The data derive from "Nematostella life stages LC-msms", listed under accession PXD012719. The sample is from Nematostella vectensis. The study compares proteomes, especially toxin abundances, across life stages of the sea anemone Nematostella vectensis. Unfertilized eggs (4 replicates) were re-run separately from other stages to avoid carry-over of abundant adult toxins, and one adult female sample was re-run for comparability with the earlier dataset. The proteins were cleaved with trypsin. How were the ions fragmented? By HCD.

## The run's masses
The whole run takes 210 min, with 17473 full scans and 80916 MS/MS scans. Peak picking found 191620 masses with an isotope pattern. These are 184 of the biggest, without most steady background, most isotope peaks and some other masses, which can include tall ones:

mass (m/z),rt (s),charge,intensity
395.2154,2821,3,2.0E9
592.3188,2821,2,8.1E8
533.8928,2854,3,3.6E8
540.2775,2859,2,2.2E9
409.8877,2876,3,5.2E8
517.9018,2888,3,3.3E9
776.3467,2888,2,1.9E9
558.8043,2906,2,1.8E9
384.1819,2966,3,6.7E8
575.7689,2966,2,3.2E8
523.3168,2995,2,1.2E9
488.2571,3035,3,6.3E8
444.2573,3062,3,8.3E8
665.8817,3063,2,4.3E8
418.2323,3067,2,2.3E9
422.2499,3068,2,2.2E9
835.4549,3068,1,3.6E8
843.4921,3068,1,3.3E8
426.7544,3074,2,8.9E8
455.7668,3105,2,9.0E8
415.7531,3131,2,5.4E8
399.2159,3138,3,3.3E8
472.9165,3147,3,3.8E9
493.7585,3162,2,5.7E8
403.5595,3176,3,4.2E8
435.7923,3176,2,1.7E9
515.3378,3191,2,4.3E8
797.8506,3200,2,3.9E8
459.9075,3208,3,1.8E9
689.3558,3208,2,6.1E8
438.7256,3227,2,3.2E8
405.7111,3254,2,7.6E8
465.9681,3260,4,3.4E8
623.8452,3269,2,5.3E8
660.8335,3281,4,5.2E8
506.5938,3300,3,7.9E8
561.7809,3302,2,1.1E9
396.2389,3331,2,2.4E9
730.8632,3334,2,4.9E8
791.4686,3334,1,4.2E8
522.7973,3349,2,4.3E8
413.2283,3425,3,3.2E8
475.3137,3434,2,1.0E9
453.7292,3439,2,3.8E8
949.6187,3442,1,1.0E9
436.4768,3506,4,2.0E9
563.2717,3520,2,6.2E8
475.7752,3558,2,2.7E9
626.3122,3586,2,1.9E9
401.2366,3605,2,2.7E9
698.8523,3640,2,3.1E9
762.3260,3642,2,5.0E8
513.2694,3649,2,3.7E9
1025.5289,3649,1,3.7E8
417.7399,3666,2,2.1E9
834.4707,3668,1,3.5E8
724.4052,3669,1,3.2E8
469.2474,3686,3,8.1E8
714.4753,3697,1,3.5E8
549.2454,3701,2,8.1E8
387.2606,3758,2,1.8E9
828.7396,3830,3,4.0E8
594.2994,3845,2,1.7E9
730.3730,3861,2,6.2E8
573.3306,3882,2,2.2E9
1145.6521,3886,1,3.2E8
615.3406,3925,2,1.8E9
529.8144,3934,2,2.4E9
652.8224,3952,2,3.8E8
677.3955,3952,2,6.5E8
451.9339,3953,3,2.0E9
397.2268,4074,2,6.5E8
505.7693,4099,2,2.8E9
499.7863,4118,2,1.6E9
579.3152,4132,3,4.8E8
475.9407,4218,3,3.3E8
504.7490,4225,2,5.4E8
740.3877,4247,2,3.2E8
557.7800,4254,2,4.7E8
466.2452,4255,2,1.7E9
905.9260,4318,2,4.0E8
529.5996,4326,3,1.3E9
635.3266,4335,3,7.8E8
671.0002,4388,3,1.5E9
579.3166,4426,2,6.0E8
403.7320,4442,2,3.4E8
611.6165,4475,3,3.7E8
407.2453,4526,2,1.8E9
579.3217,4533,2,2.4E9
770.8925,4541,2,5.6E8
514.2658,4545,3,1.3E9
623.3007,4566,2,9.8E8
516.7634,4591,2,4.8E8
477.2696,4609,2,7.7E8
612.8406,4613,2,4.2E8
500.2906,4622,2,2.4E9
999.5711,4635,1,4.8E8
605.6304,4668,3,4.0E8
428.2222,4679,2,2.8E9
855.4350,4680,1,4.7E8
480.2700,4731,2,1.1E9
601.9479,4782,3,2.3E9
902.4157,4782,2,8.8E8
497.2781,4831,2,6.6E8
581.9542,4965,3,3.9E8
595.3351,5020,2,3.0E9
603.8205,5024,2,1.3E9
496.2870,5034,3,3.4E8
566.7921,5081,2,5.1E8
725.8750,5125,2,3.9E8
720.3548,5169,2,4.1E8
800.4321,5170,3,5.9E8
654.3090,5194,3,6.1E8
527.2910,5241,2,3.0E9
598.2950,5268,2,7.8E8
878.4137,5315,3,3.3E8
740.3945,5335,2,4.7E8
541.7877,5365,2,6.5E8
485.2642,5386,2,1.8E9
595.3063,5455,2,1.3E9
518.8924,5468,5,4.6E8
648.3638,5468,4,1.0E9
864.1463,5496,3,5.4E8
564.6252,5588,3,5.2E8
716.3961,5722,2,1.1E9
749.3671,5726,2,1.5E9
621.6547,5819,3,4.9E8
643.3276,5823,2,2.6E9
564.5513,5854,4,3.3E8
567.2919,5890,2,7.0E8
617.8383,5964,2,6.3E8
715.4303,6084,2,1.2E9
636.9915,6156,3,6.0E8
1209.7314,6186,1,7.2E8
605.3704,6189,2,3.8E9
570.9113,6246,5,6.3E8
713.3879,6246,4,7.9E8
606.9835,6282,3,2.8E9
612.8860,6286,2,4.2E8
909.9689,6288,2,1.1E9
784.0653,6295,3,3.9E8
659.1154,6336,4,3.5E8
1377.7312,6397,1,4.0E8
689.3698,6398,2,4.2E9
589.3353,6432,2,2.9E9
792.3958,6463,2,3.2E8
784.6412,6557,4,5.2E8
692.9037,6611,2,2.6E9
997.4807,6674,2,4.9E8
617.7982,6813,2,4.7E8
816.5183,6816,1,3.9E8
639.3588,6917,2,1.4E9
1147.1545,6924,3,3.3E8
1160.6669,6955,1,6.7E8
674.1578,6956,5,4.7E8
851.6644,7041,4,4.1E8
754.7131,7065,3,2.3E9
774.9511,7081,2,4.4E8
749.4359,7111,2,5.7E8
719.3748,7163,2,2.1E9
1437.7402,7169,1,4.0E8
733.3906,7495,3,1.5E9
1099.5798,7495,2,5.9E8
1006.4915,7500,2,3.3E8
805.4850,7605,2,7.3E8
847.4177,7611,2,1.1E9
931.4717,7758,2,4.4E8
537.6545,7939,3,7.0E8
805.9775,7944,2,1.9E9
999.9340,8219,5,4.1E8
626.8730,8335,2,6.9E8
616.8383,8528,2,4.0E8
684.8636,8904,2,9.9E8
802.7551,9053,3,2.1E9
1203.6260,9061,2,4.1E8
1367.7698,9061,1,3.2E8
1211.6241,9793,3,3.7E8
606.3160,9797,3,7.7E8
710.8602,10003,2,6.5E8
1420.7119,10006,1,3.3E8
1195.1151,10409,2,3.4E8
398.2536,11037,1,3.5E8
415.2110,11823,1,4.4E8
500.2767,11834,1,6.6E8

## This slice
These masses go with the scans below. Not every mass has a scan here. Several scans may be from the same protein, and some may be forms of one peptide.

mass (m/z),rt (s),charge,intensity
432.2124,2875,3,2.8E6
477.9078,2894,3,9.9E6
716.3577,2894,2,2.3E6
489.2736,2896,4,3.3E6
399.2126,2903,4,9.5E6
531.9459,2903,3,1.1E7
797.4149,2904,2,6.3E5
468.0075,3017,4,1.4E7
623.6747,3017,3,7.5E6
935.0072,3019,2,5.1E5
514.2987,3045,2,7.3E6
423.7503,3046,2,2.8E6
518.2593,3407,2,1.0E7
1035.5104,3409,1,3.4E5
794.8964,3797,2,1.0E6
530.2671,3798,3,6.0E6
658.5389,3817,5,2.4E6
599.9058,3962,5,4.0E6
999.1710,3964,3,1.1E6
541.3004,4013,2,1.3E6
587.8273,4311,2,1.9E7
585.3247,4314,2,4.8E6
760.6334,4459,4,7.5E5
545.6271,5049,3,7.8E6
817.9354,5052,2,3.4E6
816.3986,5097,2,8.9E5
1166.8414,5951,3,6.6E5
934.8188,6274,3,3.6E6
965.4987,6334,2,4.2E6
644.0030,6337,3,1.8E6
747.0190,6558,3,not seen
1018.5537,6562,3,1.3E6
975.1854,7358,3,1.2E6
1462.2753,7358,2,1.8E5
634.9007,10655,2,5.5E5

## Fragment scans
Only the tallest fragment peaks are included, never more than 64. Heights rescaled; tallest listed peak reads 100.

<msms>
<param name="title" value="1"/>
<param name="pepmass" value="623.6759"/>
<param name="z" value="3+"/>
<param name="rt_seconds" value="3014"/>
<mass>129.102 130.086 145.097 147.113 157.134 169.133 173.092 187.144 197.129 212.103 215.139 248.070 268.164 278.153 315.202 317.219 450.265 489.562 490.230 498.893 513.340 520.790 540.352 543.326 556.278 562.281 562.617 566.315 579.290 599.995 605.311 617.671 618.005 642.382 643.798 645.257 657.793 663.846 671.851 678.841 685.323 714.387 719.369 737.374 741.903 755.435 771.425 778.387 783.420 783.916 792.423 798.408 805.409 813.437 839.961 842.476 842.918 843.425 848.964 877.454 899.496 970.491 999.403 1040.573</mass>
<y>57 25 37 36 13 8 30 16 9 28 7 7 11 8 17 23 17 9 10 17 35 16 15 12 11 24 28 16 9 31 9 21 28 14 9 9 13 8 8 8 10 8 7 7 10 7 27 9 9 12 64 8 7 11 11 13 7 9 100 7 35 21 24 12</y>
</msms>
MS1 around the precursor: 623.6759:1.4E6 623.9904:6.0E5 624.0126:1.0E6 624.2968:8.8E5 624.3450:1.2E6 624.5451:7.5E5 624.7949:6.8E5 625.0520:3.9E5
Explained peaks: 147.113 y1 +K, 317.219 y3 +GL, 513.340 y5 +PV, 642.382 y6 +E, 771.425 y7 +E, 450.265 y8++ +K, 663.846 y12++, 741.903 y13++ +R, 792.423 y14++ +T, 848.964 y15++ +I, 566.315 y15+++, 899.496 y16++ +T, 599.995 y16+++, 173.092 b2 +AT, 543.326 b5 +ITR, 970.491 b9, 678.841 b12++ +KEE, 805.409 b15++ +PVG, 129.102 y1-H2O, 130.086 y1-NH3, 783.420 y14-H2O++, 783.916 y14-NH3++, 839.961 y15-H2O++, 268.164 b3-H2O, 605.311 b11-H2O++, 145.097 a2, 617.671 precursor-H2O+++, 618.005 precursor-NH3+++, 169.133 internal-PV-CO, 187.144 internal-TI-CO, 197.129 internal-PV, 212.103 internal-PN, 215.139 internal-TI
Interpretation: ATITRPNTDKEEPVGLK
Estimated probability: 99%

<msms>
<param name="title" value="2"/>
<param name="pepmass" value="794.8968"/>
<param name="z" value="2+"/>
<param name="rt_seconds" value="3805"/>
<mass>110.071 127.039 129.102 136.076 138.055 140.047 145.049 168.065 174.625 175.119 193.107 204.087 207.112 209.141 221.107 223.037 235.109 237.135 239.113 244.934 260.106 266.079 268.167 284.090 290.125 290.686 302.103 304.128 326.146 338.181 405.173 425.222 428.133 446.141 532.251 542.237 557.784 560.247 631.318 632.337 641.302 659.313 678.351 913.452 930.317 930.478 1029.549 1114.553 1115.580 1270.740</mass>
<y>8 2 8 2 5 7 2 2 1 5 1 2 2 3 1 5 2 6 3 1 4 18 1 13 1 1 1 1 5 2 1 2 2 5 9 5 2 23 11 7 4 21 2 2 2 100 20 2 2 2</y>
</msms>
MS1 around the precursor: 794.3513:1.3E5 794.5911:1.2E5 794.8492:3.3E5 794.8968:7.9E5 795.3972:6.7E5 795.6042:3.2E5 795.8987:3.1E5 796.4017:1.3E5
Explained peaks: 175.119 y1 +R, 930.478 y8, 1029.549 y9 +V, 235.109 b2 +YA, 560.247 b5 +STH, 659.313 b6 +V, 913.452 y8-NH3, 304.128 b3-H2O, 405.173 b4-H2O, 542.237 b5-H2O, 641.302 b6-H2O, 207.112 a2, 532.251 a5, 631.318 a6, 209.141 internal-HV-CO, 237.135 internal-HV, 239.113 internal-TH, 326.146 internal-STH, 338.181 internal-THV, 110.071 imm H, 136.076 imm Y
Interpretation: YASTHVPNSPFNVR
Estimated probability: 90%

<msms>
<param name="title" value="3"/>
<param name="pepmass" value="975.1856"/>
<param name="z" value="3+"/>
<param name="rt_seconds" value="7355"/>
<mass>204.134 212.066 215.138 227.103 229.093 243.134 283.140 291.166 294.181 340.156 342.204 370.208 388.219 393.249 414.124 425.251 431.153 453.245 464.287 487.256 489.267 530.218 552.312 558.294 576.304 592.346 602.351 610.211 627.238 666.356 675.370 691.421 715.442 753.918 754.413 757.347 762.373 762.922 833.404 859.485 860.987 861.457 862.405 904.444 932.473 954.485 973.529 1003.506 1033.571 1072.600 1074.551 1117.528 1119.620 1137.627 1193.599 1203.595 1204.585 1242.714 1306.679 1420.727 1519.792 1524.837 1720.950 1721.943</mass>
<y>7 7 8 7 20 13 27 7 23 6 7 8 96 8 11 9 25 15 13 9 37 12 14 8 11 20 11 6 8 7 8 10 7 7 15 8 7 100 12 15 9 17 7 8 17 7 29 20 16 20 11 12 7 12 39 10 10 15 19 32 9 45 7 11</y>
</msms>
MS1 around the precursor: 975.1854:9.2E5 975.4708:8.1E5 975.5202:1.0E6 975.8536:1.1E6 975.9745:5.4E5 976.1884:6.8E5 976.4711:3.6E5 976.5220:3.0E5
Explained peaks: 204.134 y2 +GK, 291.166 y3 +S, 388.219 y4 +P, 489.267 y5 +T, 602.351 y6 +L, 715.442 y7 +L, 859.485 y9 +GS, 973.529 y10 +N, 1072.600 y11 +V, 1242.714 y13 +GL, 1524.837 y16 +PGQ, 762.922 y16++, 1720.950 y18 +PV, 860.987 y18++, 861.457 y27+++, 243.134 b2 +EL, 342.204 b3 +V, 576.304 b5 +YA, 675.370 b6 +V, 932.473 b9 +DAA, 1003.506 b10 +A, 1074.551 b11 +A, 1203.595 b12 +E, 370.208 y4-H2O, 753.918 y16-H2O++, 754.413 y16-NH3++, 487.256 b4-H2O, 558.294 b5-H2O, 215.138 a2, 227.103 internal-EP, 283.140 internal-PGQ, 294.181 internal-PVP, 453.245 internal-PGQGL, 552.312 internal-PGQGLV, 1721.943 y18 13C
Interpretation: ELVYAVDAAAAEPVPGQGLVNGSLLTPSGK
Estimated probability: 99%

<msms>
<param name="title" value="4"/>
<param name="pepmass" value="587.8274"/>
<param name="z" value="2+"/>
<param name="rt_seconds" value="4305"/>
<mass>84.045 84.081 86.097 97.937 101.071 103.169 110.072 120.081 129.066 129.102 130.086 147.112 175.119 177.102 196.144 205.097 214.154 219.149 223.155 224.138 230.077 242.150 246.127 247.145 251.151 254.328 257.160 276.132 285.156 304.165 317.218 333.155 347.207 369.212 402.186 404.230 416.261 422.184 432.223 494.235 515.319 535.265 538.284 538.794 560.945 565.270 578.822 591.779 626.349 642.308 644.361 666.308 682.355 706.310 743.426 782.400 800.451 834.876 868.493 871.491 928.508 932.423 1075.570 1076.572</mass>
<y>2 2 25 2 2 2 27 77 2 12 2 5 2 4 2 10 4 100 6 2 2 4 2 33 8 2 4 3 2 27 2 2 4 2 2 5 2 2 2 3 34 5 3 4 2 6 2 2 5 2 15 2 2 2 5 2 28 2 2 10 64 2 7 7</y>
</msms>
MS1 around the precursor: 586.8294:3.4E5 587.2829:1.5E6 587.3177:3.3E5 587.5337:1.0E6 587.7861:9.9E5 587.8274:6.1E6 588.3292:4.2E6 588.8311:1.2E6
Explained peaks: 147.112 y1 +K, 317.218 y3 +GL, 515.319 y5 +PT, 644.361 y6 +E, 743.426 y7 +V, 800.451 y8 +G, 871.491 y9 +A, 928.508 y10 +G, 1075.570 y11 +F, 247.145 b2 +VF, 304.165 b3 +G, 432.223 b5 +AG, 129.102 y1-H2O, 130.086 y1-NH3, 626.349 y6-H2O, 219.149 a2, 404.230 a5, 578.822 precursor-H2O++, 101.071 internal-GA-CO, 129.066 internal-GA, 177.102 internal-FG-CO, 205.097 internal-FG, 276.132 internal-FGA, 285.156 internal-GAGV, 333.155 internal-FGAG, 369.212 internal-PTGL, 84.045 imm E-H2O, 84.081 imm K-NH3, 86.097 imm L/I, 120.081 imm F, 1076.572 y11 13C
Interpretation: VFGAGVEPTGLK
Estimated probability: 99%

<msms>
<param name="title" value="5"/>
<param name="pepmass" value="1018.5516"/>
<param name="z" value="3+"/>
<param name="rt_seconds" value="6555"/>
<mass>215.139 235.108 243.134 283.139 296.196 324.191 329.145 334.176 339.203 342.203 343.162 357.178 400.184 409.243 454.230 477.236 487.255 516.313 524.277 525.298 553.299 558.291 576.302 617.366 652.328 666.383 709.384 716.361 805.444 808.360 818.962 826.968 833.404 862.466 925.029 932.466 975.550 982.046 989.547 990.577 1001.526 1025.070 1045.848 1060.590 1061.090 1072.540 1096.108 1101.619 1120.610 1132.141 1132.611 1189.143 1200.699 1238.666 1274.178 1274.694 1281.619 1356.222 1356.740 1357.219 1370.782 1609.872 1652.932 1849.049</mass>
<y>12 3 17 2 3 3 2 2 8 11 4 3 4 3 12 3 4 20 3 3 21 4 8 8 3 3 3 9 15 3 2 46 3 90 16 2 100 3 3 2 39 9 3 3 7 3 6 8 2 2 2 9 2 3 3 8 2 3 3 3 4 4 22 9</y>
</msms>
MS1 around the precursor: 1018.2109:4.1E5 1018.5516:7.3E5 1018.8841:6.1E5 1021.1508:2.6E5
Explained peaks: 516.313 y5, 617.366 y6 +T, 1101.619 y11, 1200.699 y12 +V, 1370.782 y14 +GL, 1652.932 y17 +PGQ, 826.968 y17++, 1849.049 y19 +PV, 925.029 y19++, 989.547 y20++ +E, 1025.070 y21++ +A, 1060.590 y22++ +A, 1096.108 y23++ +A, 1189.143 y25++ +DA, 1238.666 y26++ +V, 1274.178 y27++ +A, 243.134 b2 +EL, 342.203 b3 +V, 576.302 b5 +YA, 932.466 b9, 324.191 b3-H2O, 487.255 b4-H2O, 558.291 b5-H2O, 215.139 a2, 283.139 internal-PGQ, 329.145 internal-DAAA, 334.176 internal-VYA, 343.162 internal-AAAE, 357.178 internal-AVDA, 1061.090 y22++ 13C
Interpretation: ELVYAVDAAAAEPVPGQGLVNGSLLTPSGKK as its M+2 isotope
Estimated probability: 99%

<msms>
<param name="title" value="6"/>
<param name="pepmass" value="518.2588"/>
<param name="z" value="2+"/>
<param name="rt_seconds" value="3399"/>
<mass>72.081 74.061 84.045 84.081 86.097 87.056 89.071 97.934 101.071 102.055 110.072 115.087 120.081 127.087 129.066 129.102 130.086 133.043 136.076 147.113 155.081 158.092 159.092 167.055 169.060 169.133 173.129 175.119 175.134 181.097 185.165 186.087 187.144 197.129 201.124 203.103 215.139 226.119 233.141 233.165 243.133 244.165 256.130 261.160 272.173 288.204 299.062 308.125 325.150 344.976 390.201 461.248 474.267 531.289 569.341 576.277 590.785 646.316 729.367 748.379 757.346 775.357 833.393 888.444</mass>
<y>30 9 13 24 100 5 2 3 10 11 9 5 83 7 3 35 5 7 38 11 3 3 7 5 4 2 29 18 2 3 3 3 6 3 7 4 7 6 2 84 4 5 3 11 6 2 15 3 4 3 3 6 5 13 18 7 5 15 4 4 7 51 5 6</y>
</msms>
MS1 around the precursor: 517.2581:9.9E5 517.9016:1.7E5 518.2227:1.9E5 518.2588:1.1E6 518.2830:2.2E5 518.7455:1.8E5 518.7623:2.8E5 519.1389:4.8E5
Explained peaks: 175.119 y1 +R, 288.204 y2 +I, 531.289 y4 +EN, 646.316 y5 +D, 775.357 y6 +E, 888.444 y7 +I, 261.160 b2 +FI, 390.201 b3 +E, 158.092 y1-NH3, 757.346 y6-H2O, 233.165 a2, 215.139 internal-IE-CO, 243.133 internal-IE, 84.045 imm E-H2O, 86.097 imm L/I, 87.056 imm N, 102.055 imm E, 120.081 imm F
Interpretation: FIEDENIR
Estimated probability: 99%

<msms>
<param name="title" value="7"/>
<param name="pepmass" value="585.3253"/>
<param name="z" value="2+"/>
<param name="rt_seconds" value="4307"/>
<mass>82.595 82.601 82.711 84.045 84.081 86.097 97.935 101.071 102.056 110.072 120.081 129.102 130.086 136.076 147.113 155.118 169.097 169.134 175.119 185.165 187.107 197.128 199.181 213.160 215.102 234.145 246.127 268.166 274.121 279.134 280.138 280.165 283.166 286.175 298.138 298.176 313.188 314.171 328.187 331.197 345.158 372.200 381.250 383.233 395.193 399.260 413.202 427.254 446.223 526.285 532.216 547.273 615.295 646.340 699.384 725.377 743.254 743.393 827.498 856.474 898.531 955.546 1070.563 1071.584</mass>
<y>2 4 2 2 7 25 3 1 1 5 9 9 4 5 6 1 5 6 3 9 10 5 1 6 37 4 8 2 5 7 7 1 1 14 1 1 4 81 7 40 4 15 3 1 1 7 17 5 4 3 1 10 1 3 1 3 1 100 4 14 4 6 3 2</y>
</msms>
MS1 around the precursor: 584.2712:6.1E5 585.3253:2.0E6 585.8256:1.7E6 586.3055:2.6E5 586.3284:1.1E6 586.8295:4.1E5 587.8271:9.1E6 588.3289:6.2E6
Explained peaks: 147.113 y1 +K, 234.145 y2 +S, 331.197 y3 +P, 446.223 y4 +D, 547.273 y5 +T, 646.340 y6 +V, 743.393 y7 +P, 372.200 y7++, 856.474 y8 +L, 955.546 y9 +V, 1070.563 y10 +D, 215.102 b2 +VD, 314.171 b3 +V, 427.254 b4 +L, 129.102 y1-H2O, 130.086 y1-NH3, 313.188 y3-H2O, 725.377 y7-H2O, 187.107 a2, 286.175 a3, 399.260 a4, 169.134 internal-PV-CO, 185.165 internal-VL-CO, 197.128 internal-PV, 213.160 internal-VL, 280.165 internal-PVT-H2O, 298.176 internal-PVT, 328.187 internal-DVL, 413.202 internal-PVTD, 84.081 imm K-NH3, 86.097 imm L/I
Interpretation: VDVLPVTDPSK
Estimated probability: 99%

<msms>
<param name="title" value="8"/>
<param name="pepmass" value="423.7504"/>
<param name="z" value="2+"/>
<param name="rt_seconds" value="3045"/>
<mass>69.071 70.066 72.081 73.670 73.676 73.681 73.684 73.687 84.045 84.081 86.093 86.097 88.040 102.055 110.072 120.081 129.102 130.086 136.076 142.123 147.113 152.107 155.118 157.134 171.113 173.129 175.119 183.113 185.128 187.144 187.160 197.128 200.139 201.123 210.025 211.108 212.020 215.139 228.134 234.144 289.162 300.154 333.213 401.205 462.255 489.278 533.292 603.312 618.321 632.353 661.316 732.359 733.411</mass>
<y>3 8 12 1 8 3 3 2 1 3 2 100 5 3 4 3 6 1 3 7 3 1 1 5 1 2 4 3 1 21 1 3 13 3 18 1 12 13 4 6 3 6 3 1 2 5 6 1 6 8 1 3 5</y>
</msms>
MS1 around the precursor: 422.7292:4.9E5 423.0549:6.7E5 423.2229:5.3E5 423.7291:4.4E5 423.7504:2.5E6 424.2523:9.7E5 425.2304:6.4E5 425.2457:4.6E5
Explained peaks: 147.113 y1 +K, 234.144 y2 +S, 333.213 y3 +V, 462.255 y4 +E, 533.292 y5 +A, 733.411 y7 +TV, 215.139 b2 +IT, 129.102 y1-H2O, 130.086 y1-NH3, 197.128 b2-H2O, 187.144 a2, 171.113 internal-VA, 173.129 internal-TV-CO, 183.113 internal-TV-H2O, 201.123 internal-TV, 300.154 internal-VAE, 401.205 internal-TVAE, 72.081 imm V, 84.045 imm E-H2O, 84.081 imm K-NH3, 86.097 imm L/I, 102.055 imm E
Interpretation: ITVAEVSK
Estimated probability: 99%

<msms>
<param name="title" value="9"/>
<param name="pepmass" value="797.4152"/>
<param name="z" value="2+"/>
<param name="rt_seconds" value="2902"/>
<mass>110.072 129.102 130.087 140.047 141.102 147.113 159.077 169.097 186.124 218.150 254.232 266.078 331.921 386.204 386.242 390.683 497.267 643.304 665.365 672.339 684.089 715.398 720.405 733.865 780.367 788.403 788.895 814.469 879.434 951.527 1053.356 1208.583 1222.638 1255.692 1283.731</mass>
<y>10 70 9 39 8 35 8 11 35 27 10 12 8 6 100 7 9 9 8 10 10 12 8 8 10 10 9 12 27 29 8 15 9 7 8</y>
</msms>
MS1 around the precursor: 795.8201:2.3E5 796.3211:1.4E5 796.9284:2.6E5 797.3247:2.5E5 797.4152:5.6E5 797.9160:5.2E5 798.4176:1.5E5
Explained peaks: 147.113 y1 +K, 218.150 y2 +A, 386.242 y4 +PA, 715.398 y7 +TVE, 814.469 y8 +V, 951.527 y9 +H, 1222.638 y12 +GDV, 643.304 b7, 780.367 b8 +H, 390.683 b8++, 879.434 b9 +V, 1208.583 b12 +TVE, 129.102 y1-H2O, 130.087 y1-NH3, 497.267 y5-H2O, 159.077 a2, 788.403 precursor-H2O++, 788.895 precursor-NH3++, 141.102 internal-PA-CO, 169.097 internal-PA, 186.124 internal-GK, 110.072 imm H
Interpretation: DAGKGDVHVTVEPAAK
Estimated probability: 90%

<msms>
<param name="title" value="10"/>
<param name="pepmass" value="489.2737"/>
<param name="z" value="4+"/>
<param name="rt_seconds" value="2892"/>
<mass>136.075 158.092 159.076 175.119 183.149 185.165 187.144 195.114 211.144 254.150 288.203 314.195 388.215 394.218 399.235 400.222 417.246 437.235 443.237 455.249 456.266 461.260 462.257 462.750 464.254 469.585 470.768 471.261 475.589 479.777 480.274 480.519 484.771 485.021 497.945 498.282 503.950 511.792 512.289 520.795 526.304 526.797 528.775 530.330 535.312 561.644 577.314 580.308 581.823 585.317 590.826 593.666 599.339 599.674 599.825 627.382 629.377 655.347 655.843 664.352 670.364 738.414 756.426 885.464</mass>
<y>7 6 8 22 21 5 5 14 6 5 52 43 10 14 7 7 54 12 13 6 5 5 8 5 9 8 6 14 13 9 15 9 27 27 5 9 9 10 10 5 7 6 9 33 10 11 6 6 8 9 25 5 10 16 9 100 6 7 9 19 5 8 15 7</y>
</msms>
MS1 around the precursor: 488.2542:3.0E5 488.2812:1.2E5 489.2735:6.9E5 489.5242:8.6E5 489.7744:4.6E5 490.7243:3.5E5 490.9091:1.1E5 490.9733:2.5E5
Explained peaks: 175.119 y1 +R, 288.203 y2 +I, 417.246 y3 +E, 530.330 y4 +I, 627.382 y5 +P, 314.195 y5++, 756.426 y6 +E, 885.464 y7 +E, 443.237 y7++, 561.644 y14+++, 599.339 y15+++ +L, 159.076 b2 +GT, 471.261 b9++, 535.312 b10++ +K, 599.825 b11++ +E, 400.222 b11+++, 664.352 b12++ +E, 475.589 b13+++ +P, 158.092 y1-NH3, 399.235 y3-H2O, 738.414 y6-H2O, 498.282 y8-H2O++, 254.150 b3-H2O, 462.257 b9-H2O++, 462.750 b9-NH3++, 526.304 b10-H2O++, 526.797 b10-NH3++, 590.826 b11-H2O++, 655.347 b12-H2O++, 655.843 b12-NH3++, 484.771 precursor-H2O++++, 485.021 precursor-NH3++++, 183.149 internal-PI-CO, 211.144 internal-PI, 599.674 y15+++ 13C
Interpretation: GTLKRPSSNKEEPIEIR
Estimated probability: 99%

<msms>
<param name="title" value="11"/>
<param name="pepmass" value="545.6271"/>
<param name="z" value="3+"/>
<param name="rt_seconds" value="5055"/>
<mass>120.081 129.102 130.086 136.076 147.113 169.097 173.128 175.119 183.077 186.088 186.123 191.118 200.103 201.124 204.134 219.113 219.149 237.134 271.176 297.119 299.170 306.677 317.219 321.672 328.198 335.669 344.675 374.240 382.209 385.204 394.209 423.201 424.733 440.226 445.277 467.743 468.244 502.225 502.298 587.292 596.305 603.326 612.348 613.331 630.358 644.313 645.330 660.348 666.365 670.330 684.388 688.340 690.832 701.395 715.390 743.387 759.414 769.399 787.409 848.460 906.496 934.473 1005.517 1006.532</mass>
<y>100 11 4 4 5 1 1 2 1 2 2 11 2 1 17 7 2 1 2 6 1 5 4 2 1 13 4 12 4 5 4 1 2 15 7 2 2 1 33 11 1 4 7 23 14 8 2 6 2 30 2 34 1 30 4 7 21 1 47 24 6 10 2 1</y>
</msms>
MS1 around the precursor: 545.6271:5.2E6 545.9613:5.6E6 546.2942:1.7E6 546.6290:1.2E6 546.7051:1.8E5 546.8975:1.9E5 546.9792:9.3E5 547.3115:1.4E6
Explained peaks: 147.113 y1 +K, 204.134 y2 +G, 317.219 y3 +L, 374.240 y4 +G, 445.277 y5 +A, 502.298 y6 +G, 630.358 y7 +Q, 701.395 y8 +A, 848.460 y9 +F, 424.733 y9++, 440.226 b4, 587.292 b5 +F, 688.340 b6 +T, 344.675 b6++, 787.409 b7 +V, 394.209 b7++, 934.473 b8 +F, 467.743 b8++, 1005.517 b9 +A, 129.102 y1-H2O, 130.086 y1-NH3, 186.123 y2-H2O, 613.331 y7-NH3, 237.134 b2-NH3, 423.201 b4-NH3, 670.330 b6-H2O, 335.669 b6-H2O++, 769.399 b7-H2O, 385.204 b7-H2O++, 660.348 a6, 759.414 a7, 169.097 internal-PA, 173.128 internal-TV-CO, 186.088 internal-QG, 191.118 internal-FA-CO, 200.103 internal-AQ, 201.124 internal-TV, 219.113 internal-FA, 299.170 internal-GAGL, 120.081 imm F, 468.244 b8++ 13C
Interpretation: RPADFTVFAQGAGLGK
Estimated probability: 99%

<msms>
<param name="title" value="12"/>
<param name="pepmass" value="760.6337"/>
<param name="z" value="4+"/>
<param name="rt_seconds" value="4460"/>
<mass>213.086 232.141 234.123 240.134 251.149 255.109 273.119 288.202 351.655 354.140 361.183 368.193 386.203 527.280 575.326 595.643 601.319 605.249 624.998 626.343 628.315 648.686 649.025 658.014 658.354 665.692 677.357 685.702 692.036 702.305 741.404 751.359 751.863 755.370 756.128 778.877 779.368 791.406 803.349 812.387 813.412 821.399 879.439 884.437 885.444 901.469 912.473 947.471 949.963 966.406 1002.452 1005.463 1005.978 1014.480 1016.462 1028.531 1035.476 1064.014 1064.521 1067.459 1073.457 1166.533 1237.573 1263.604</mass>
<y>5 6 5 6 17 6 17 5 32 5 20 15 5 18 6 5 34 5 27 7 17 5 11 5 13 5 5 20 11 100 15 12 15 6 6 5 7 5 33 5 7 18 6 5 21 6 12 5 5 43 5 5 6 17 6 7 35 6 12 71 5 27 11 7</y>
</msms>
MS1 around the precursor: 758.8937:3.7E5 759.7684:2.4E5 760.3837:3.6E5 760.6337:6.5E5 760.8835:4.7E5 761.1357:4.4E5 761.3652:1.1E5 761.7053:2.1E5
Explained peaks: none
Interpretation: no peptide assigned

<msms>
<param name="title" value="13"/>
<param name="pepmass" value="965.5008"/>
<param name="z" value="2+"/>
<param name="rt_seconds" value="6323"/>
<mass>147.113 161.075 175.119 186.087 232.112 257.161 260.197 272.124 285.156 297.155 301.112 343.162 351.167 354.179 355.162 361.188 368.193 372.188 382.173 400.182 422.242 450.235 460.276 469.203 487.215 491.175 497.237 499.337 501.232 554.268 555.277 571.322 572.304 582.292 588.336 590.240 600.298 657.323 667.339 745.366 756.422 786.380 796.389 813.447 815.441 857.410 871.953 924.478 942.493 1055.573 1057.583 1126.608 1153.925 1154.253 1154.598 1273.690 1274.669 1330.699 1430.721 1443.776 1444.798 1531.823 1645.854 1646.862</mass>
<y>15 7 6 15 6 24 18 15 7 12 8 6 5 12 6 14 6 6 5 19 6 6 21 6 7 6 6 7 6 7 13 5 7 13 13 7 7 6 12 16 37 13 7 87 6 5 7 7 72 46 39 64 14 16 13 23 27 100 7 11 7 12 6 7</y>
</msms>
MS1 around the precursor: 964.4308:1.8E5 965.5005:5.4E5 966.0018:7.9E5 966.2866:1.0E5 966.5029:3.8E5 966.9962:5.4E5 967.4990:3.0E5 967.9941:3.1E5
Explained peaks: 147.113 y1 +K, 260.197 y2 +I, 460.276 y4 +AE, 588.336 y5 +Q, 756.422 y7 +PA, 813.447 y8 +G, 942.493 y9 +E, 1055.573 y10 +I, 1126.608 y11 +A, 1273.690 y12 +F, 1330.699 y13 +G, 1443.776 y14 +L, 1645.854 y16 +DS, 186.087 b3 +GAG, 285.156 b4 +V, 400.182 b5 +D, 487.215 b6 +S, 600.298 b7 +L, 657.323 b8 +G, 924.478 y9-H2O, 382.173 b5-H2O, 469.203 b6-H2O, 582.292 b7-H2O, 786.380 b9-H2O, 857.410 b10-H2O, 257.161 a4, 372.188 a5, 572.304 a7, 272.124 internal-GVD, 297.155 internal-PAQ, 343.162 internal-AGVD, 354.179 internal-GPAQ, 355.162 internal-EGPA, 368.193 internal-PAQA, 497.237 internal-PAQAE, 1646.862 y16 13C
Interpretation: GAGVDSLGFAIEGPAQAEIK
Estimated probability: 99%

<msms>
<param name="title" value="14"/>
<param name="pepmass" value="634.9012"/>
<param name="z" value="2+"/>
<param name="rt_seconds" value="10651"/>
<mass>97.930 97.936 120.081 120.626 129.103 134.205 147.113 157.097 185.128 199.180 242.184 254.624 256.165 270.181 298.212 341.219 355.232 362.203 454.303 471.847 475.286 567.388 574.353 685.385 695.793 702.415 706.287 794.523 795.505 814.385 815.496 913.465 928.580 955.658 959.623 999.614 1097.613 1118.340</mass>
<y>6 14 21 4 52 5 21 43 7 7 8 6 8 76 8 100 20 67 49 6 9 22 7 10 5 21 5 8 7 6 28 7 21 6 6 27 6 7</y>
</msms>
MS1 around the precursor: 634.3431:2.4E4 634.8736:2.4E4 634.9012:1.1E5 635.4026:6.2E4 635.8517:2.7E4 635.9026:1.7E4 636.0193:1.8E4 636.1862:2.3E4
Explained peaks: 147.113 y1 +K, 362.203 y3 +SQ, 475.286 y4 +L, 574.353 y5 +V, 702.415 y6 +Q, 815.496 y7 +L, 928.580 y8 +L, 999.614 y9 +A, 157.097 b1 +[Carbamyl]-L, 270.181 b2 +I, 341.219 b3 +A, 454.303 b4 +L, 567.388 b5 +L, 794.523 b7 +QV, 685.385 y6-NH3, 129.103 a1, 242.184 a2, 185.128 internal-IA, 298.212 internal-IAL, 355.232 internal-LLQ
Interpretation: [Carbamyl]-LIALLQVLSQK
Estimated probability: 90%

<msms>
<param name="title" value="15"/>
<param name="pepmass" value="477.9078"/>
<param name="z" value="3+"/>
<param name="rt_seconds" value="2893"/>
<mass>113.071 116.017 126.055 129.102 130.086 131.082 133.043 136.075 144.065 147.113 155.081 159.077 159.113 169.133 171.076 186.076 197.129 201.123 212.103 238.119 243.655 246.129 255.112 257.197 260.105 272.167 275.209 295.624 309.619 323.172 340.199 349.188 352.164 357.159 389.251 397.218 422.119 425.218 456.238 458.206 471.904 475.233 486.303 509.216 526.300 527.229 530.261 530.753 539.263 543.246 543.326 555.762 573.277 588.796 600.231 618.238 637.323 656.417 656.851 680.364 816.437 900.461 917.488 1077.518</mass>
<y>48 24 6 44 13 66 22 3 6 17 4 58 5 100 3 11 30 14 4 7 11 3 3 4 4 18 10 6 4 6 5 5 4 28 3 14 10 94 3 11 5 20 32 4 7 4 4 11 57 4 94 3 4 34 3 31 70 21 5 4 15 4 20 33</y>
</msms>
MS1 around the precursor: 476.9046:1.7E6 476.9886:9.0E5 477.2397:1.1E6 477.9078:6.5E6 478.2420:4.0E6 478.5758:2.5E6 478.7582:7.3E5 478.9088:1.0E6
Explained peaks: 147.113 y1 +K, 275.209 y2 +K, 389.251 y3 +N, 486.303 y4 +P, 243.655 y4++, 543.326 y5 +G, 272.167 y5++, 816.437 y7 +C[Carbamidomethyl]I, 917.488 y8 +T, 1077.518 y9 +C[Carbamidomethyl], 539.263 y9++, 588.796 y10++ +V, 637.323 y11++ +P, 425.218 y11+++, 159.077 b2 +GT, 129.102 y1-H2O, 130.086 y1-NH3, 257.197 y2-H2O, 526.300 y5-NH3, 900.461 y8-NH3, 530.261 y9-H2O++, 530.753 y9-NH3++, 238.119 b3-H2O, 131.082 a2, 471.904 precursor-H2O+++, 155.081 internal-GP, 169.133 internal-PV-CO, 197.129 internal-PV, 212.103 internal-PN, 260.105 internal-VC[Carbamidomethyl], 340.199 internal-PNK, 357.159 internal-PVC[Carbamidomethyl], 397.218 internal-GPNK, 422.119 internal-C[Carbamidomethyl]TC[Carbamidomethyl], 458.206 internal-TPVC[Carbamidomethyl], 618.238 internal-PVC[Carbamidomethyl]TC[Carbamidomethyl], 133.043 imm C(cam)
Interpretation: GTPVC[Carbamidomethyl]TC[Carbamidomethyl]IGPNKK
Estimated probability: 99%

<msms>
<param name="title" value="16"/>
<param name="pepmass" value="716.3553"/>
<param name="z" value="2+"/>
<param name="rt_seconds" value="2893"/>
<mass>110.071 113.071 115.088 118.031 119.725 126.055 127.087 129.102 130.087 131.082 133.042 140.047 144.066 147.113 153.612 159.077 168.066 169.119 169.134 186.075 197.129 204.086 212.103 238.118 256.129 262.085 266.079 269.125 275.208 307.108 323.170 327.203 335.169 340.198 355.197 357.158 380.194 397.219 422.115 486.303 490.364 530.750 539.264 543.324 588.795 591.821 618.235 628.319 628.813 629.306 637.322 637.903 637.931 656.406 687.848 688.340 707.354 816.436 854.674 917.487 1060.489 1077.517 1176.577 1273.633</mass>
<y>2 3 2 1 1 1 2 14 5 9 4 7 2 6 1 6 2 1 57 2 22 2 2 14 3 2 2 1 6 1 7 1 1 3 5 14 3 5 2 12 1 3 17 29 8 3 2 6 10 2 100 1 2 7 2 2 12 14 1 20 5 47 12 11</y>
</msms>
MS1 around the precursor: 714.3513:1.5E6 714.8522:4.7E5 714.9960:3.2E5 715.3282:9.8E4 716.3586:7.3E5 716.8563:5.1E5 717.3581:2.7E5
Same neutral mass as scan 15, in a different charge state and at about the same time. The peaks in common include scan 15's y4, y5, y7, y8, y9, y9++, y10++ and y11++.
Explained peaks: 147.113 y1 +K, 275.208 y2 +K, 486.303 y4 +PN, 543.324 y5 +G, 656.406 y6 +I, 816.436 y7 +C[Carbamidomethyl], 917.487 y8 +T, 1077.517 y9 +C[Carbamidomethyl], 539.264 y9++, 1176.577 y10 +V, 588.795 y10++, 1273.633 y11 +P, 637.322 y11++, 687.848 y12++ +T, 159.077 b2 +GT, 256.129 b3 +P, 355.197 b4 +V, 129.102 y1-H2O, 130.087 y1-NH3, 1060.489 y9-NH3, 530.750 y9-NH3++, 628.319 y11-H2O++, 628.813 y11-NH3++, 238.118 b3-H2O, 131.082 a2, 327.203 a4, 707.354 precursor-H2O++, 169.134 internal-PV-CO, 197.129 internal-PV, 212.103 internal-PN, 262.085 internal-C[Carbamidomethyl]T, 269.125 internal-GPN, 340.198 internal-PNK, 357.158 internal-PVC[Carbamidomethyl], 397.219 internal-GPNK, 422.115 internal-C[Carbamidomethyl]TC[Carbamidomethyl], 618.235 internal-PVC[Carbamidomethyl]TC[Carbamidomethyl], 133.042 imm C(cam)
Interpretation: GTPVC[Carbamidomethyl]TC[Carbamidomethyl]IGPNKK
Estimated probability: 99%

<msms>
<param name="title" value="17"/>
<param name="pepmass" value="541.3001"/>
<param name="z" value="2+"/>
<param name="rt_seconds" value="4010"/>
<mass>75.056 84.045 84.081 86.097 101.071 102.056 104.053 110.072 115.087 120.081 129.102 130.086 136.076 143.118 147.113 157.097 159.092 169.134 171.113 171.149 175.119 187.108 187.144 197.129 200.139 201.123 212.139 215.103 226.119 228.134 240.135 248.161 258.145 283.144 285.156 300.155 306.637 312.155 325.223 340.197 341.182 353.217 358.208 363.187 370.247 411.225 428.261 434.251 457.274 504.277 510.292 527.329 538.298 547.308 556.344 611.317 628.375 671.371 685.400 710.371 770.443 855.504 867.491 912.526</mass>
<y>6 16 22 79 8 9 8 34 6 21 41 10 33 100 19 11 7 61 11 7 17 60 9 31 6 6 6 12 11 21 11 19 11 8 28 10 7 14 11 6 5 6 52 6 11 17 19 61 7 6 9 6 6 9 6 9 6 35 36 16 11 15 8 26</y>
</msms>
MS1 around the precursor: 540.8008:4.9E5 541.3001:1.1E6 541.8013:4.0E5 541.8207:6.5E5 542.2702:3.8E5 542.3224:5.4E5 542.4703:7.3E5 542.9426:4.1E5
Explained peaks: 147.113 y1 +K, 358.208 y3 +PN, 457.274 y4 +V, 556.344 y5 +V, 671.371 y6 +D, 770.443 y7 +V, 867.491 y8 +P, 434.251 y8++, 215.103 b2 +DV, 312.155 b3 +P, 411.225 b4 +V, 129.102 y1-H2O, 130.086 y1-NH3, 340.197 y3-H2O, 341.182 y3-NH3, 187.108 a2, 510.292 internal-PVDVV, 84.081 imm K-NH3
Interpretation: DVPVDVVPNK
Estimated probability: 99%

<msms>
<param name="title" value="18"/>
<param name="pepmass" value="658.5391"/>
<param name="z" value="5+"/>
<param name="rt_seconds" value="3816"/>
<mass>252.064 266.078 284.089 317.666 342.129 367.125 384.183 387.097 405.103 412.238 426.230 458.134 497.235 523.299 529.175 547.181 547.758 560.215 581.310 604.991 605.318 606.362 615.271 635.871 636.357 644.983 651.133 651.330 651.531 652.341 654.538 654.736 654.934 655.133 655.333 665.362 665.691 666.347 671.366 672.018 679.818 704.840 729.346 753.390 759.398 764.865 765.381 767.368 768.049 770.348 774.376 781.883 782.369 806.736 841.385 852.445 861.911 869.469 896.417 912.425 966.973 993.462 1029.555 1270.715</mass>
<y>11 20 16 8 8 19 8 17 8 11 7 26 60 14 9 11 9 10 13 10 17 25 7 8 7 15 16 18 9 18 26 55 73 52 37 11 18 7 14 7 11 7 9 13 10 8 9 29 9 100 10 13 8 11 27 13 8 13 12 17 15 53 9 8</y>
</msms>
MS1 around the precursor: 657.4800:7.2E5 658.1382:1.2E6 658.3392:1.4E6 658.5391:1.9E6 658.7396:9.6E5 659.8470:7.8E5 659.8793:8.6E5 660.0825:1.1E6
Explained peaks: 523.299 y4, 652.341 y5 +E, 767.368 y6 +D, 384.183 y6++, 896.417 y7 +E, 993.462 y8 +P, 497.235 y8++, 547.758 y9++ +T, 679.818 y11++ +TY, 729.346 y12++ +V, 764.865 y13++ +A, 966.973 y17++, 644.983 y17+++, 806.736 y21+++, 869.469 b8, 317.666 y5-H2O++, 665.362 b6-H2O, 666.347 b6-NH3, 852.445 b8-NH3, 426.230 b8-H2O++, 654.538 precursor-H2O^5, 654.736 precursor-NH3^5, 342.129 internal-PED, 654.934 precursor-NH3^5 13C, 655.133 precursor-NH3^5 13C2, 655.333 precursor-NH3^5 13C3
Interpretation: QTIKPDSVVEEKPGIHAVTYTPEDEGRYK as its M+2 isotope
Estimated probability: 90%

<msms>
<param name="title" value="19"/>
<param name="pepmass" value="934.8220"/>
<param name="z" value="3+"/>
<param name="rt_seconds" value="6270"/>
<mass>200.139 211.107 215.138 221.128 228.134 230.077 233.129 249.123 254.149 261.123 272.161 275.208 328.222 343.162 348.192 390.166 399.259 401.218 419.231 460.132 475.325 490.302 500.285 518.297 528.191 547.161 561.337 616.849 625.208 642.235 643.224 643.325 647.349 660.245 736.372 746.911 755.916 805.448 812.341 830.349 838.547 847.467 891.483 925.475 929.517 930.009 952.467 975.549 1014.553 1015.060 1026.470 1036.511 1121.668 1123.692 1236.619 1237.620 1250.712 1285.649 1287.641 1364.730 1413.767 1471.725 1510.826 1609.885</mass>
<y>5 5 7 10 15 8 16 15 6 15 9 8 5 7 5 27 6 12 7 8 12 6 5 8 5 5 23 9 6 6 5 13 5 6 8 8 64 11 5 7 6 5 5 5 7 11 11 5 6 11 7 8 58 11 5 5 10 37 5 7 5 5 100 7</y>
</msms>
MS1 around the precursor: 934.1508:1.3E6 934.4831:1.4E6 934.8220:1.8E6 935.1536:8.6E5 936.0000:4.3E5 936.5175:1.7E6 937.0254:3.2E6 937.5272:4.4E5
Explained peaks: 275.208 y2 +KK, 475.325 y4 +SI, 838.547 y7 +HLI, 1121.668 y10 +PGE, 561.337 y10++, 1250.712 y11 +E, 1413.767 y12 +Y, 1510.826 y13 +P, 755.916 y13++, 1609.885 y14 +V, 805.448 y14++, 929.517 y16++ +TF, 1014.553 y18++ +GI, 228.134 b2 +IN, 343.162 b3 +D, 660.245 b6 +DDS, 830.349 b8 +LG, 616.849 y11-H2O++, 746.911 y13-H2O++, 211.107 b2-NH3, 642.235 b6-H2O, 643.224 b6-NH3, 812.341 b8-H2O, 1026.470 b10-H2O, 200.139 a2, 215.138 internal-IT, 221.128 internal-TF-CO, 230.077 internal-ND, 233.129 internal-PY-CO, 249.123 internal-TF, 254.149 internal-GIT-H2O, 261.123 internal-PY, 272.161 internal-GIT, 348.192 internal-TFV, 390.166 internal-PYE, 419.231 internal-GITF, 460.132 internal-NDDD, 647.349 internal-PGEHLI, 1015.060 y18++ 13C
Interpretation: INDDDSLGITFVPYEPGEHLISIKK as its M+2 isotope
Estimated probability: 99%

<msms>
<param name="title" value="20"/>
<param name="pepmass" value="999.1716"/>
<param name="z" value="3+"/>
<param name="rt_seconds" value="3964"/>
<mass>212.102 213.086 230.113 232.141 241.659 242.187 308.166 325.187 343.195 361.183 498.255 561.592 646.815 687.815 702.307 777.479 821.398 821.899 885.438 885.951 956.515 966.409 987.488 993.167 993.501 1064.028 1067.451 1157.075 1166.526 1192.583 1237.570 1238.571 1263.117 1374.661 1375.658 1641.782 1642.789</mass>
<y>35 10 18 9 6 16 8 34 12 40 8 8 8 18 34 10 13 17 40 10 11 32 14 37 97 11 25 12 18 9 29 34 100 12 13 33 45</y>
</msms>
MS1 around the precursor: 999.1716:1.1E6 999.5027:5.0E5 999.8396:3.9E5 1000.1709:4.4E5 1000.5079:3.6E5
Explained peaks: 232.141 y2 +GR, 361.183 y3 +E, 702.307 y6 +PED, 966.409 y8 +YT, 1067.451 y9 +T, 1166.526 y10 +V, 1237.570 y11 +A, 687.815 y12++ +H, 1641.782 y15 +PGI, 821.398 y15++, 885.438 y16++ +K, 1064.028 y19++ +VEE, 1157.075 y21++ +SV, 1263.117 y23++ +PD, 230.113 b2 +QT, 343.195 b3 +I, 212.102 b2-H2O, 213.086 b2-NH3, 325.187 b3-H2O, 956.515 b18-NH3++, 993.167 precursor-H2O+++, 993.501 precursor-NH3+++, 242.187 internal-IK, 498.255 internal-PDSVV, 821.899 y15++ 13C, 1238.571 y11 13C, 1642.789 y15 13C
Interpretation: QTIKPDSVVEEKPGIHAVTYTPEDEGR
Estimated probability: 99%

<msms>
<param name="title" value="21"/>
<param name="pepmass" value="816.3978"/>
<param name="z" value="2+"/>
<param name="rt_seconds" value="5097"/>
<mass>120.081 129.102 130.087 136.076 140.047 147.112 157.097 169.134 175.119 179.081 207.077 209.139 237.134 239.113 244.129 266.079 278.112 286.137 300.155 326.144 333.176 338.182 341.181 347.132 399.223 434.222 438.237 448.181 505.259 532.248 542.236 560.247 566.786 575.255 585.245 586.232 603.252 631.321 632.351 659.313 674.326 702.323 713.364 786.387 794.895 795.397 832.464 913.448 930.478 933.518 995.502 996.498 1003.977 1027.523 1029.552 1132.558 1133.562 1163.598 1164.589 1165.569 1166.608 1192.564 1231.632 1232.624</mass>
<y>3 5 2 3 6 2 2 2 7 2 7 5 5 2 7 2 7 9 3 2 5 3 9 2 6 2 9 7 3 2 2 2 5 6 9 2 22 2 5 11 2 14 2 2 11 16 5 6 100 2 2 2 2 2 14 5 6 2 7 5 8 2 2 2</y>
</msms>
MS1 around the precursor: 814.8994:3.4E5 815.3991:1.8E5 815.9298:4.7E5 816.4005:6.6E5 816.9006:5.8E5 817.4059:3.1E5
Compared with scan 2, the neutral mass is about 43.00 Da heavier. Shared peaks include scan 2's y1, y8 and y9. Moved by the same mass: that scan's b2 to 278.112, b5 to 603.252, b6 to 702.323.
Explained peaks: 175.119 y1 +R, 632.351 y5, 930.478 y8 +PNS, 1029.552 y9 +V, 1166.608 y10 +H, 713.364 y13++ +AST, 207.077 b1 +[Carbamyl]-Y, 278.112 b2 +A, 603.252 b5 +STH, 702.323 b6 +V, 913.448 y8-NH3, 347.132 b3-H2O, 448.181 b4-H2O, 585.245 b5-H2O, 179.081 a1, 575.255 a5, 674.326 a6, 209.139 internal-HV-CO, 237.134 internal-HV, 239.113 internal-TH, 326.144 internal-STH, 338.182 internal-THV, 120.081 imm F, 136.076 imm Y
Interpretation: [Carbamyl]-YASTHVPNSPFNVR
Estimated probability: 90%

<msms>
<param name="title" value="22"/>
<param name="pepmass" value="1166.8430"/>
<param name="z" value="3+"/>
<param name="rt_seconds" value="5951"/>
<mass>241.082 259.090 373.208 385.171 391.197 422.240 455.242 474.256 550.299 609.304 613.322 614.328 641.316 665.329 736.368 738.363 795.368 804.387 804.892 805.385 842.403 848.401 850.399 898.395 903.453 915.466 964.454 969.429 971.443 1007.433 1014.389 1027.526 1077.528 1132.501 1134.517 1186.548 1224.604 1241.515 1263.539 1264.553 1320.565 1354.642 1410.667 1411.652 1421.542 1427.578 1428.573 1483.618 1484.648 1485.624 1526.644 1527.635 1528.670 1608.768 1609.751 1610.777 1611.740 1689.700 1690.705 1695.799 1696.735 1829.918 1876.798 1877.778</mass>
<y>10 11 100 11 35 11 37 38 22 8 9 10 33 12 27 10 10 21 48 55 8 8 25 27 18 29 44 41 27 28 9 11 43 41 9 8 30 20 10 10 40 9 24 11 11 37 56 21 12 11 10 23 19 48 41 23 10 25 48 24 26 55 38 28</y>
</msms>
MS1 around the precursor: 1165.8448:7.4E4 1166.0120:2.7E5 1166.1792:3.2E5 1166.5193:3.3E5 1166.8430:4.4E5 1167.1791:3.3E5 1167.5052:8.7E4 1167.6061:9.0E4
Explained peaks: 373.208 y3 +PEK, 474.256 y4 +T, 738.363 y6 +TY, 898.395 y7 +C[Carbamidomethyl], 969.429 y8 +A, 1132.501 y9 +Y, 1263.539 y10 +M, 1320.565 y11 +G, 1483.618 y12 +Y, 1007.433 b17++, 1264.553 b21++, 1690.705 y28-NH3++, 964.454 b9-NH3, 1608.768 b14-H2O, 1609.751 b14-NH3, 804.892 b14-H2O++, 805.385 b14-NH3++, 241.082 internal-EE-H2O, 259.090 internal-EE
Interpretation: VVDDLN[Deamidated]QPVKC[Carbamidomethyl]DIEEEEYGMYAC[Carbamidomethyl]TYTPEK as its M+2 isotope
Estimated probability: 70%
Other candidates: VVDDLNQ[Deamidated]PVKC[Carbamidomethyl]DIEEEEYGMYAC[Carbamidomethyl]TYTPEK as its M+2 isotope - 10%; VVDDLNQPVKC[Carbamidomethyl]DIEEEEYGMYAC[Carbamidomethyl]TYTPEK as its M+3 isotope - 5%
The 1 Da shift has two readings: isotope or deamidation.

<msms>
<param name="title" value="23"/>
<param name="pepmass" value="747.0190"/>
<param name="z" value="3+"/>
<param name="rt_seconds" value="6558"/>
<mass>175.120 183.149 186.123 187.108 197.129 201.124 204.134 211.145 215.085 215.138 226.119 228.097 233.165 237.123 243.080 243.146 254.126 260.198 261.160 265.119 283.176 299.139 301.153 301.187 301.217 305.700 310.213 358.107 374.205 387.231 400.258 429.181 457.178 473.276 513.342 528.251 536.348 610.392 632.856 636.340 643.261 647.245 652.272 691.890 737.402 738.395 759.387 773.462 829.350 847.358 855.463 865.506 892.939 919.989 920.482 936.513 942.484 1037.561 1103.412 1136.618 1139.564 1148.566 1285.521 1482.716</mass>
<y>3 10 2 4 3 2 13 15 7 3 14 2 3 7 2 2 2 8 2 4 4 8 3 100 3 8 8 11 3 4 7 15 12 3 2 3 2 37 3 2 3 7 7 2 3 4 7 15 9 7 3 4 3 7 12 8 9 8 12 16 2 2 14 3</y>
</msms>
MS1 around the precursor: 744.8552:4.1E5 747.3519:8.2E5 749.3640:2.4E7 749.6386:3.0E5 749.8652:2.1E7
Explained peaks: 204.134 y2 +GK, 301.187 y3 +P, 400.258 y4 +V, 513.342 y5 +L, 610.392 y6 +P, 305.700 y6++, 773.462 y7 +Y, 387.231 y7++, 936.513 y8 +Y, 1037.561 y9 +T, 1136.618 y10 +V, 243.080 b2 +C[Pyro-carbamidomethyl]V, 358.107 b3 +D, 457.178 b4 +V, 1103.412 b10, 652.272 b12++ +VT, 186.123 y2-H2O, 187.108 y2-NH3, 283.176 y3-H2O, 1285.521 b12-H2O, 643.261 b12-H2O++, 215.085 a2, 429.181 a4, 183.149 internal-PL-CO, 197.129 internal-VP, 201.124 internal-VT, 211.145 internal-PL, 237.123 internal-TY-CO, 265.119 internal-TY, 301.153 internal-DGK, 310.213 internal-PLV, 374.205 internal-YPL, 473.276 internal-YPLV
Interpretation: C[Pyro-carbamidomethyl]VDVGDGKC[Carbamidomethyl]EVTYYPLVPGK
Estimated probability: 75%
Other candidates: something unlisted - 25%

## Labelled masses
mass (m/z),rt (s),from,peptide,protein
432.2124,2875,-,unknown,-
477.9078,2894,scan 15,GTPVC[Carbamidomethyl]TC[Carbamidomethyl]IGPNKK,Calponin-homology (CH) domain-containing protein (A7RNL3)
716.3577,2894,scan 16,GTPVC[Carbamidomethyl]TC[Carbamidomethyl]IGPNKK,Calponin-homology (CH) domain-containing protein (A7RNL3)
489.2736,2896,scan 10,GTLKRPSSNKEEPIEIR,Calponin-homology (CH) domain-containing protein (A7RNL3)
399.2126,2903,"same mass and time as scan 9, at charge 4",DAGKGDVHVTVEPAAK,Calponin-homology (CH) domain-containing protein (A7RNL3)
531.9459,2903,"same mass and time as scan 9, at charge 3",DAGKGDVHVTVEPAAK,Calponin-homology (CH) domain-containing protein (A7RNL3)
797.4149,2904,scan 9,DAGKGDVHVTVEPAAK,Calponin-homology (CH) domain-containing protein (A7RNL3)
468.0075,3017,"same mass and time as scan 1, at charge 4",ATITRPNTDKEEPVGLK,Calponin-homology (CH) domain-containing protein (A7RNL3)
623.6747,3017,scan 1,ATITRPNTDKEEPVGLK,Calponin-homology (CH) domain-containing protein (A7RNL3)
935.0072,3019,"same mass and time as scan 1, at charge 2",ATITRPNTDKEEPVGLK,Calponin-homology (CH) domain-containing protein (A7RNL3)
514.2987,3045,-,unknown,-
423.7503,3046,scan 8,ITVAEVSK,Calponin-homology (CH) domain-containing protein (A7RNL3)
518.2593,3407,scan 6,FIEDENIR,Calponin-homology (CH) domain-containing protein (A7RNL3)
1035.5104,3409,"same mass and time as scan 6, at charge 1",FIEDENIR,Calponin-homology (CH) domain-containing protein (A7RNL3)
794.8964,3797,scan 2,YASTHVPNSPFNVR,Calponin-homology (CH) domain-containing protein (A7RNL3)
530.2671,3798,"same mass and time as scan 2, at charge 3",YASTHVPNSPFNVR,Calponin-homology (CH) domain-containing protein (A7RNL3)
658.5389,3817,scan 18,QTIKPDSVVEEKPGIHAVTYTPEDEGRYK as its M+2 isotope,Calponin-homology (CH) domain-containing protein (A7RNL3)
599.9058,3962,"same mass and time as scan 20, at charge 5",QTIKPDSVVEEKPGIHAVTYTPEDEGR,Calponin-homology (CH) domain-containing protein (A7RNL3)
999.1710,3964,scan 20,QTIKPDSVVEEKPGIHAVTYTPEDEGR,Calponin-homology (CH) domain-containing protein (A7RNL3)
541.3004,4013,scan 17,DVPVDVVPNK,Calponin-homology (CH) domain-containing protein (A7RNL3)
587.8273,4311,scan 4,VFGAGVEPTGLK,Calponin-homology (CH) domain-containing protein (A7RNL3)
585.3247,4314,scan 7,VDVLPVTDPSK,Calponin-homology (CH) domain-containing protein (A7RNL3)
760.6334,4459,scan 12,unknown,-
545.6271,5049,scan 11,RPADFTVFAQGAGLGK,Calponin-homology (CH) domain-containing protein (A7RNL3)
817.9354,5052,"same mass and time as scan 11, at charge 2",RPADFTVFAQGAGLGK,Calponin-homology (CH) domain-containing protein (A7RNL3)
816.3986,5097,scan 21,[Carbamyl]-YASTHVPNSPFNVR,Calponin-homology (CH) domain-containing protein (A7RNL3)
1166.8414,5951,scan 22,VVDDLN[Deamidated]QPVKC[Carbamidomethyl]DIEEEEYGMYAC[Carbamidomethyl]TYTPEK as its M+2 isotope (uncertain),Calponin-homology (CH) domain-containing protein (A7RNL3)
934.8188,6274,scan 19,INDDDSLGITFVPYEPGEHLISIKK as its M+2 isotope,Calponin-homology (CH) domain-containing protein (A7RNL3)
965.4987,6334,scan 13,GAGVDSLGFAIEGPAQAEIK,Calponin-homology (CH) domain-containing protein (A7RNL3)
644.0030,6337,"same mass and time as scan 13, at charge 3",GAGVDSLGFAIEGPAQAEIK,Calponin-homology (CH) domain-containing protein (A7RNL3)
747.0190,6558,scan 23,C[Pyro-carbamidomethyl]VDVGDGKC[Carbamidomethyl]EVTYYPLVPGK (uncertain),"Calponin-homology (CH) domain-containing protein (A7RNL3), if the peptide is right"
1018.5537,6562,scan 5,ELVYAVDAAAAEPVPGQGLVNGSLLTPSGKK as its M+2 isotope,Calponin-homology (CH) domain-containing protein (A7RNL3)
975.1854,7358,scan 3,ELVYAVDAAAAEPVPGQGLVNGSLLTPSGK,Calponin-homology (CH) domain-containing protein (A7RNL3)
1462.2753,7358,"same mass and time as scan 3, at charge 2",ELVYAVDAAAAEPVPGQGLVNGSLLTPSGK,Calponin-homology (CH) domain-containing protein (A7RNL3)
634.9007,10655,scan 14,[Carbamyl]-LIALLQVLSQK,Calponin-homology (CH) domain-containing protein (A7RNL3)

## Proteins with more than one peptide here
- Scans 1, 2, 3, 4, 5, 6, 7, 8, 9, 10, 11, 13, 14, 15, 16, 17, 18, 19, 20, 21 and 22: 19 peptides of Calponin-homology (CH) domain-containing protein (NEMVEDRAFT_v1g239614, A7RNL3). These scans cover residues 399-409, 434-441, 622-637, 914-925, 1032-1051, 1325-1353, 1412-1427, 1435-1442, 1570-1580, 1717-1745, 1750-1763, 1898-1920, 1981-2011, 2186-2227 and 2363-2379 of its 3367 residues. Scan 23 may belong here too.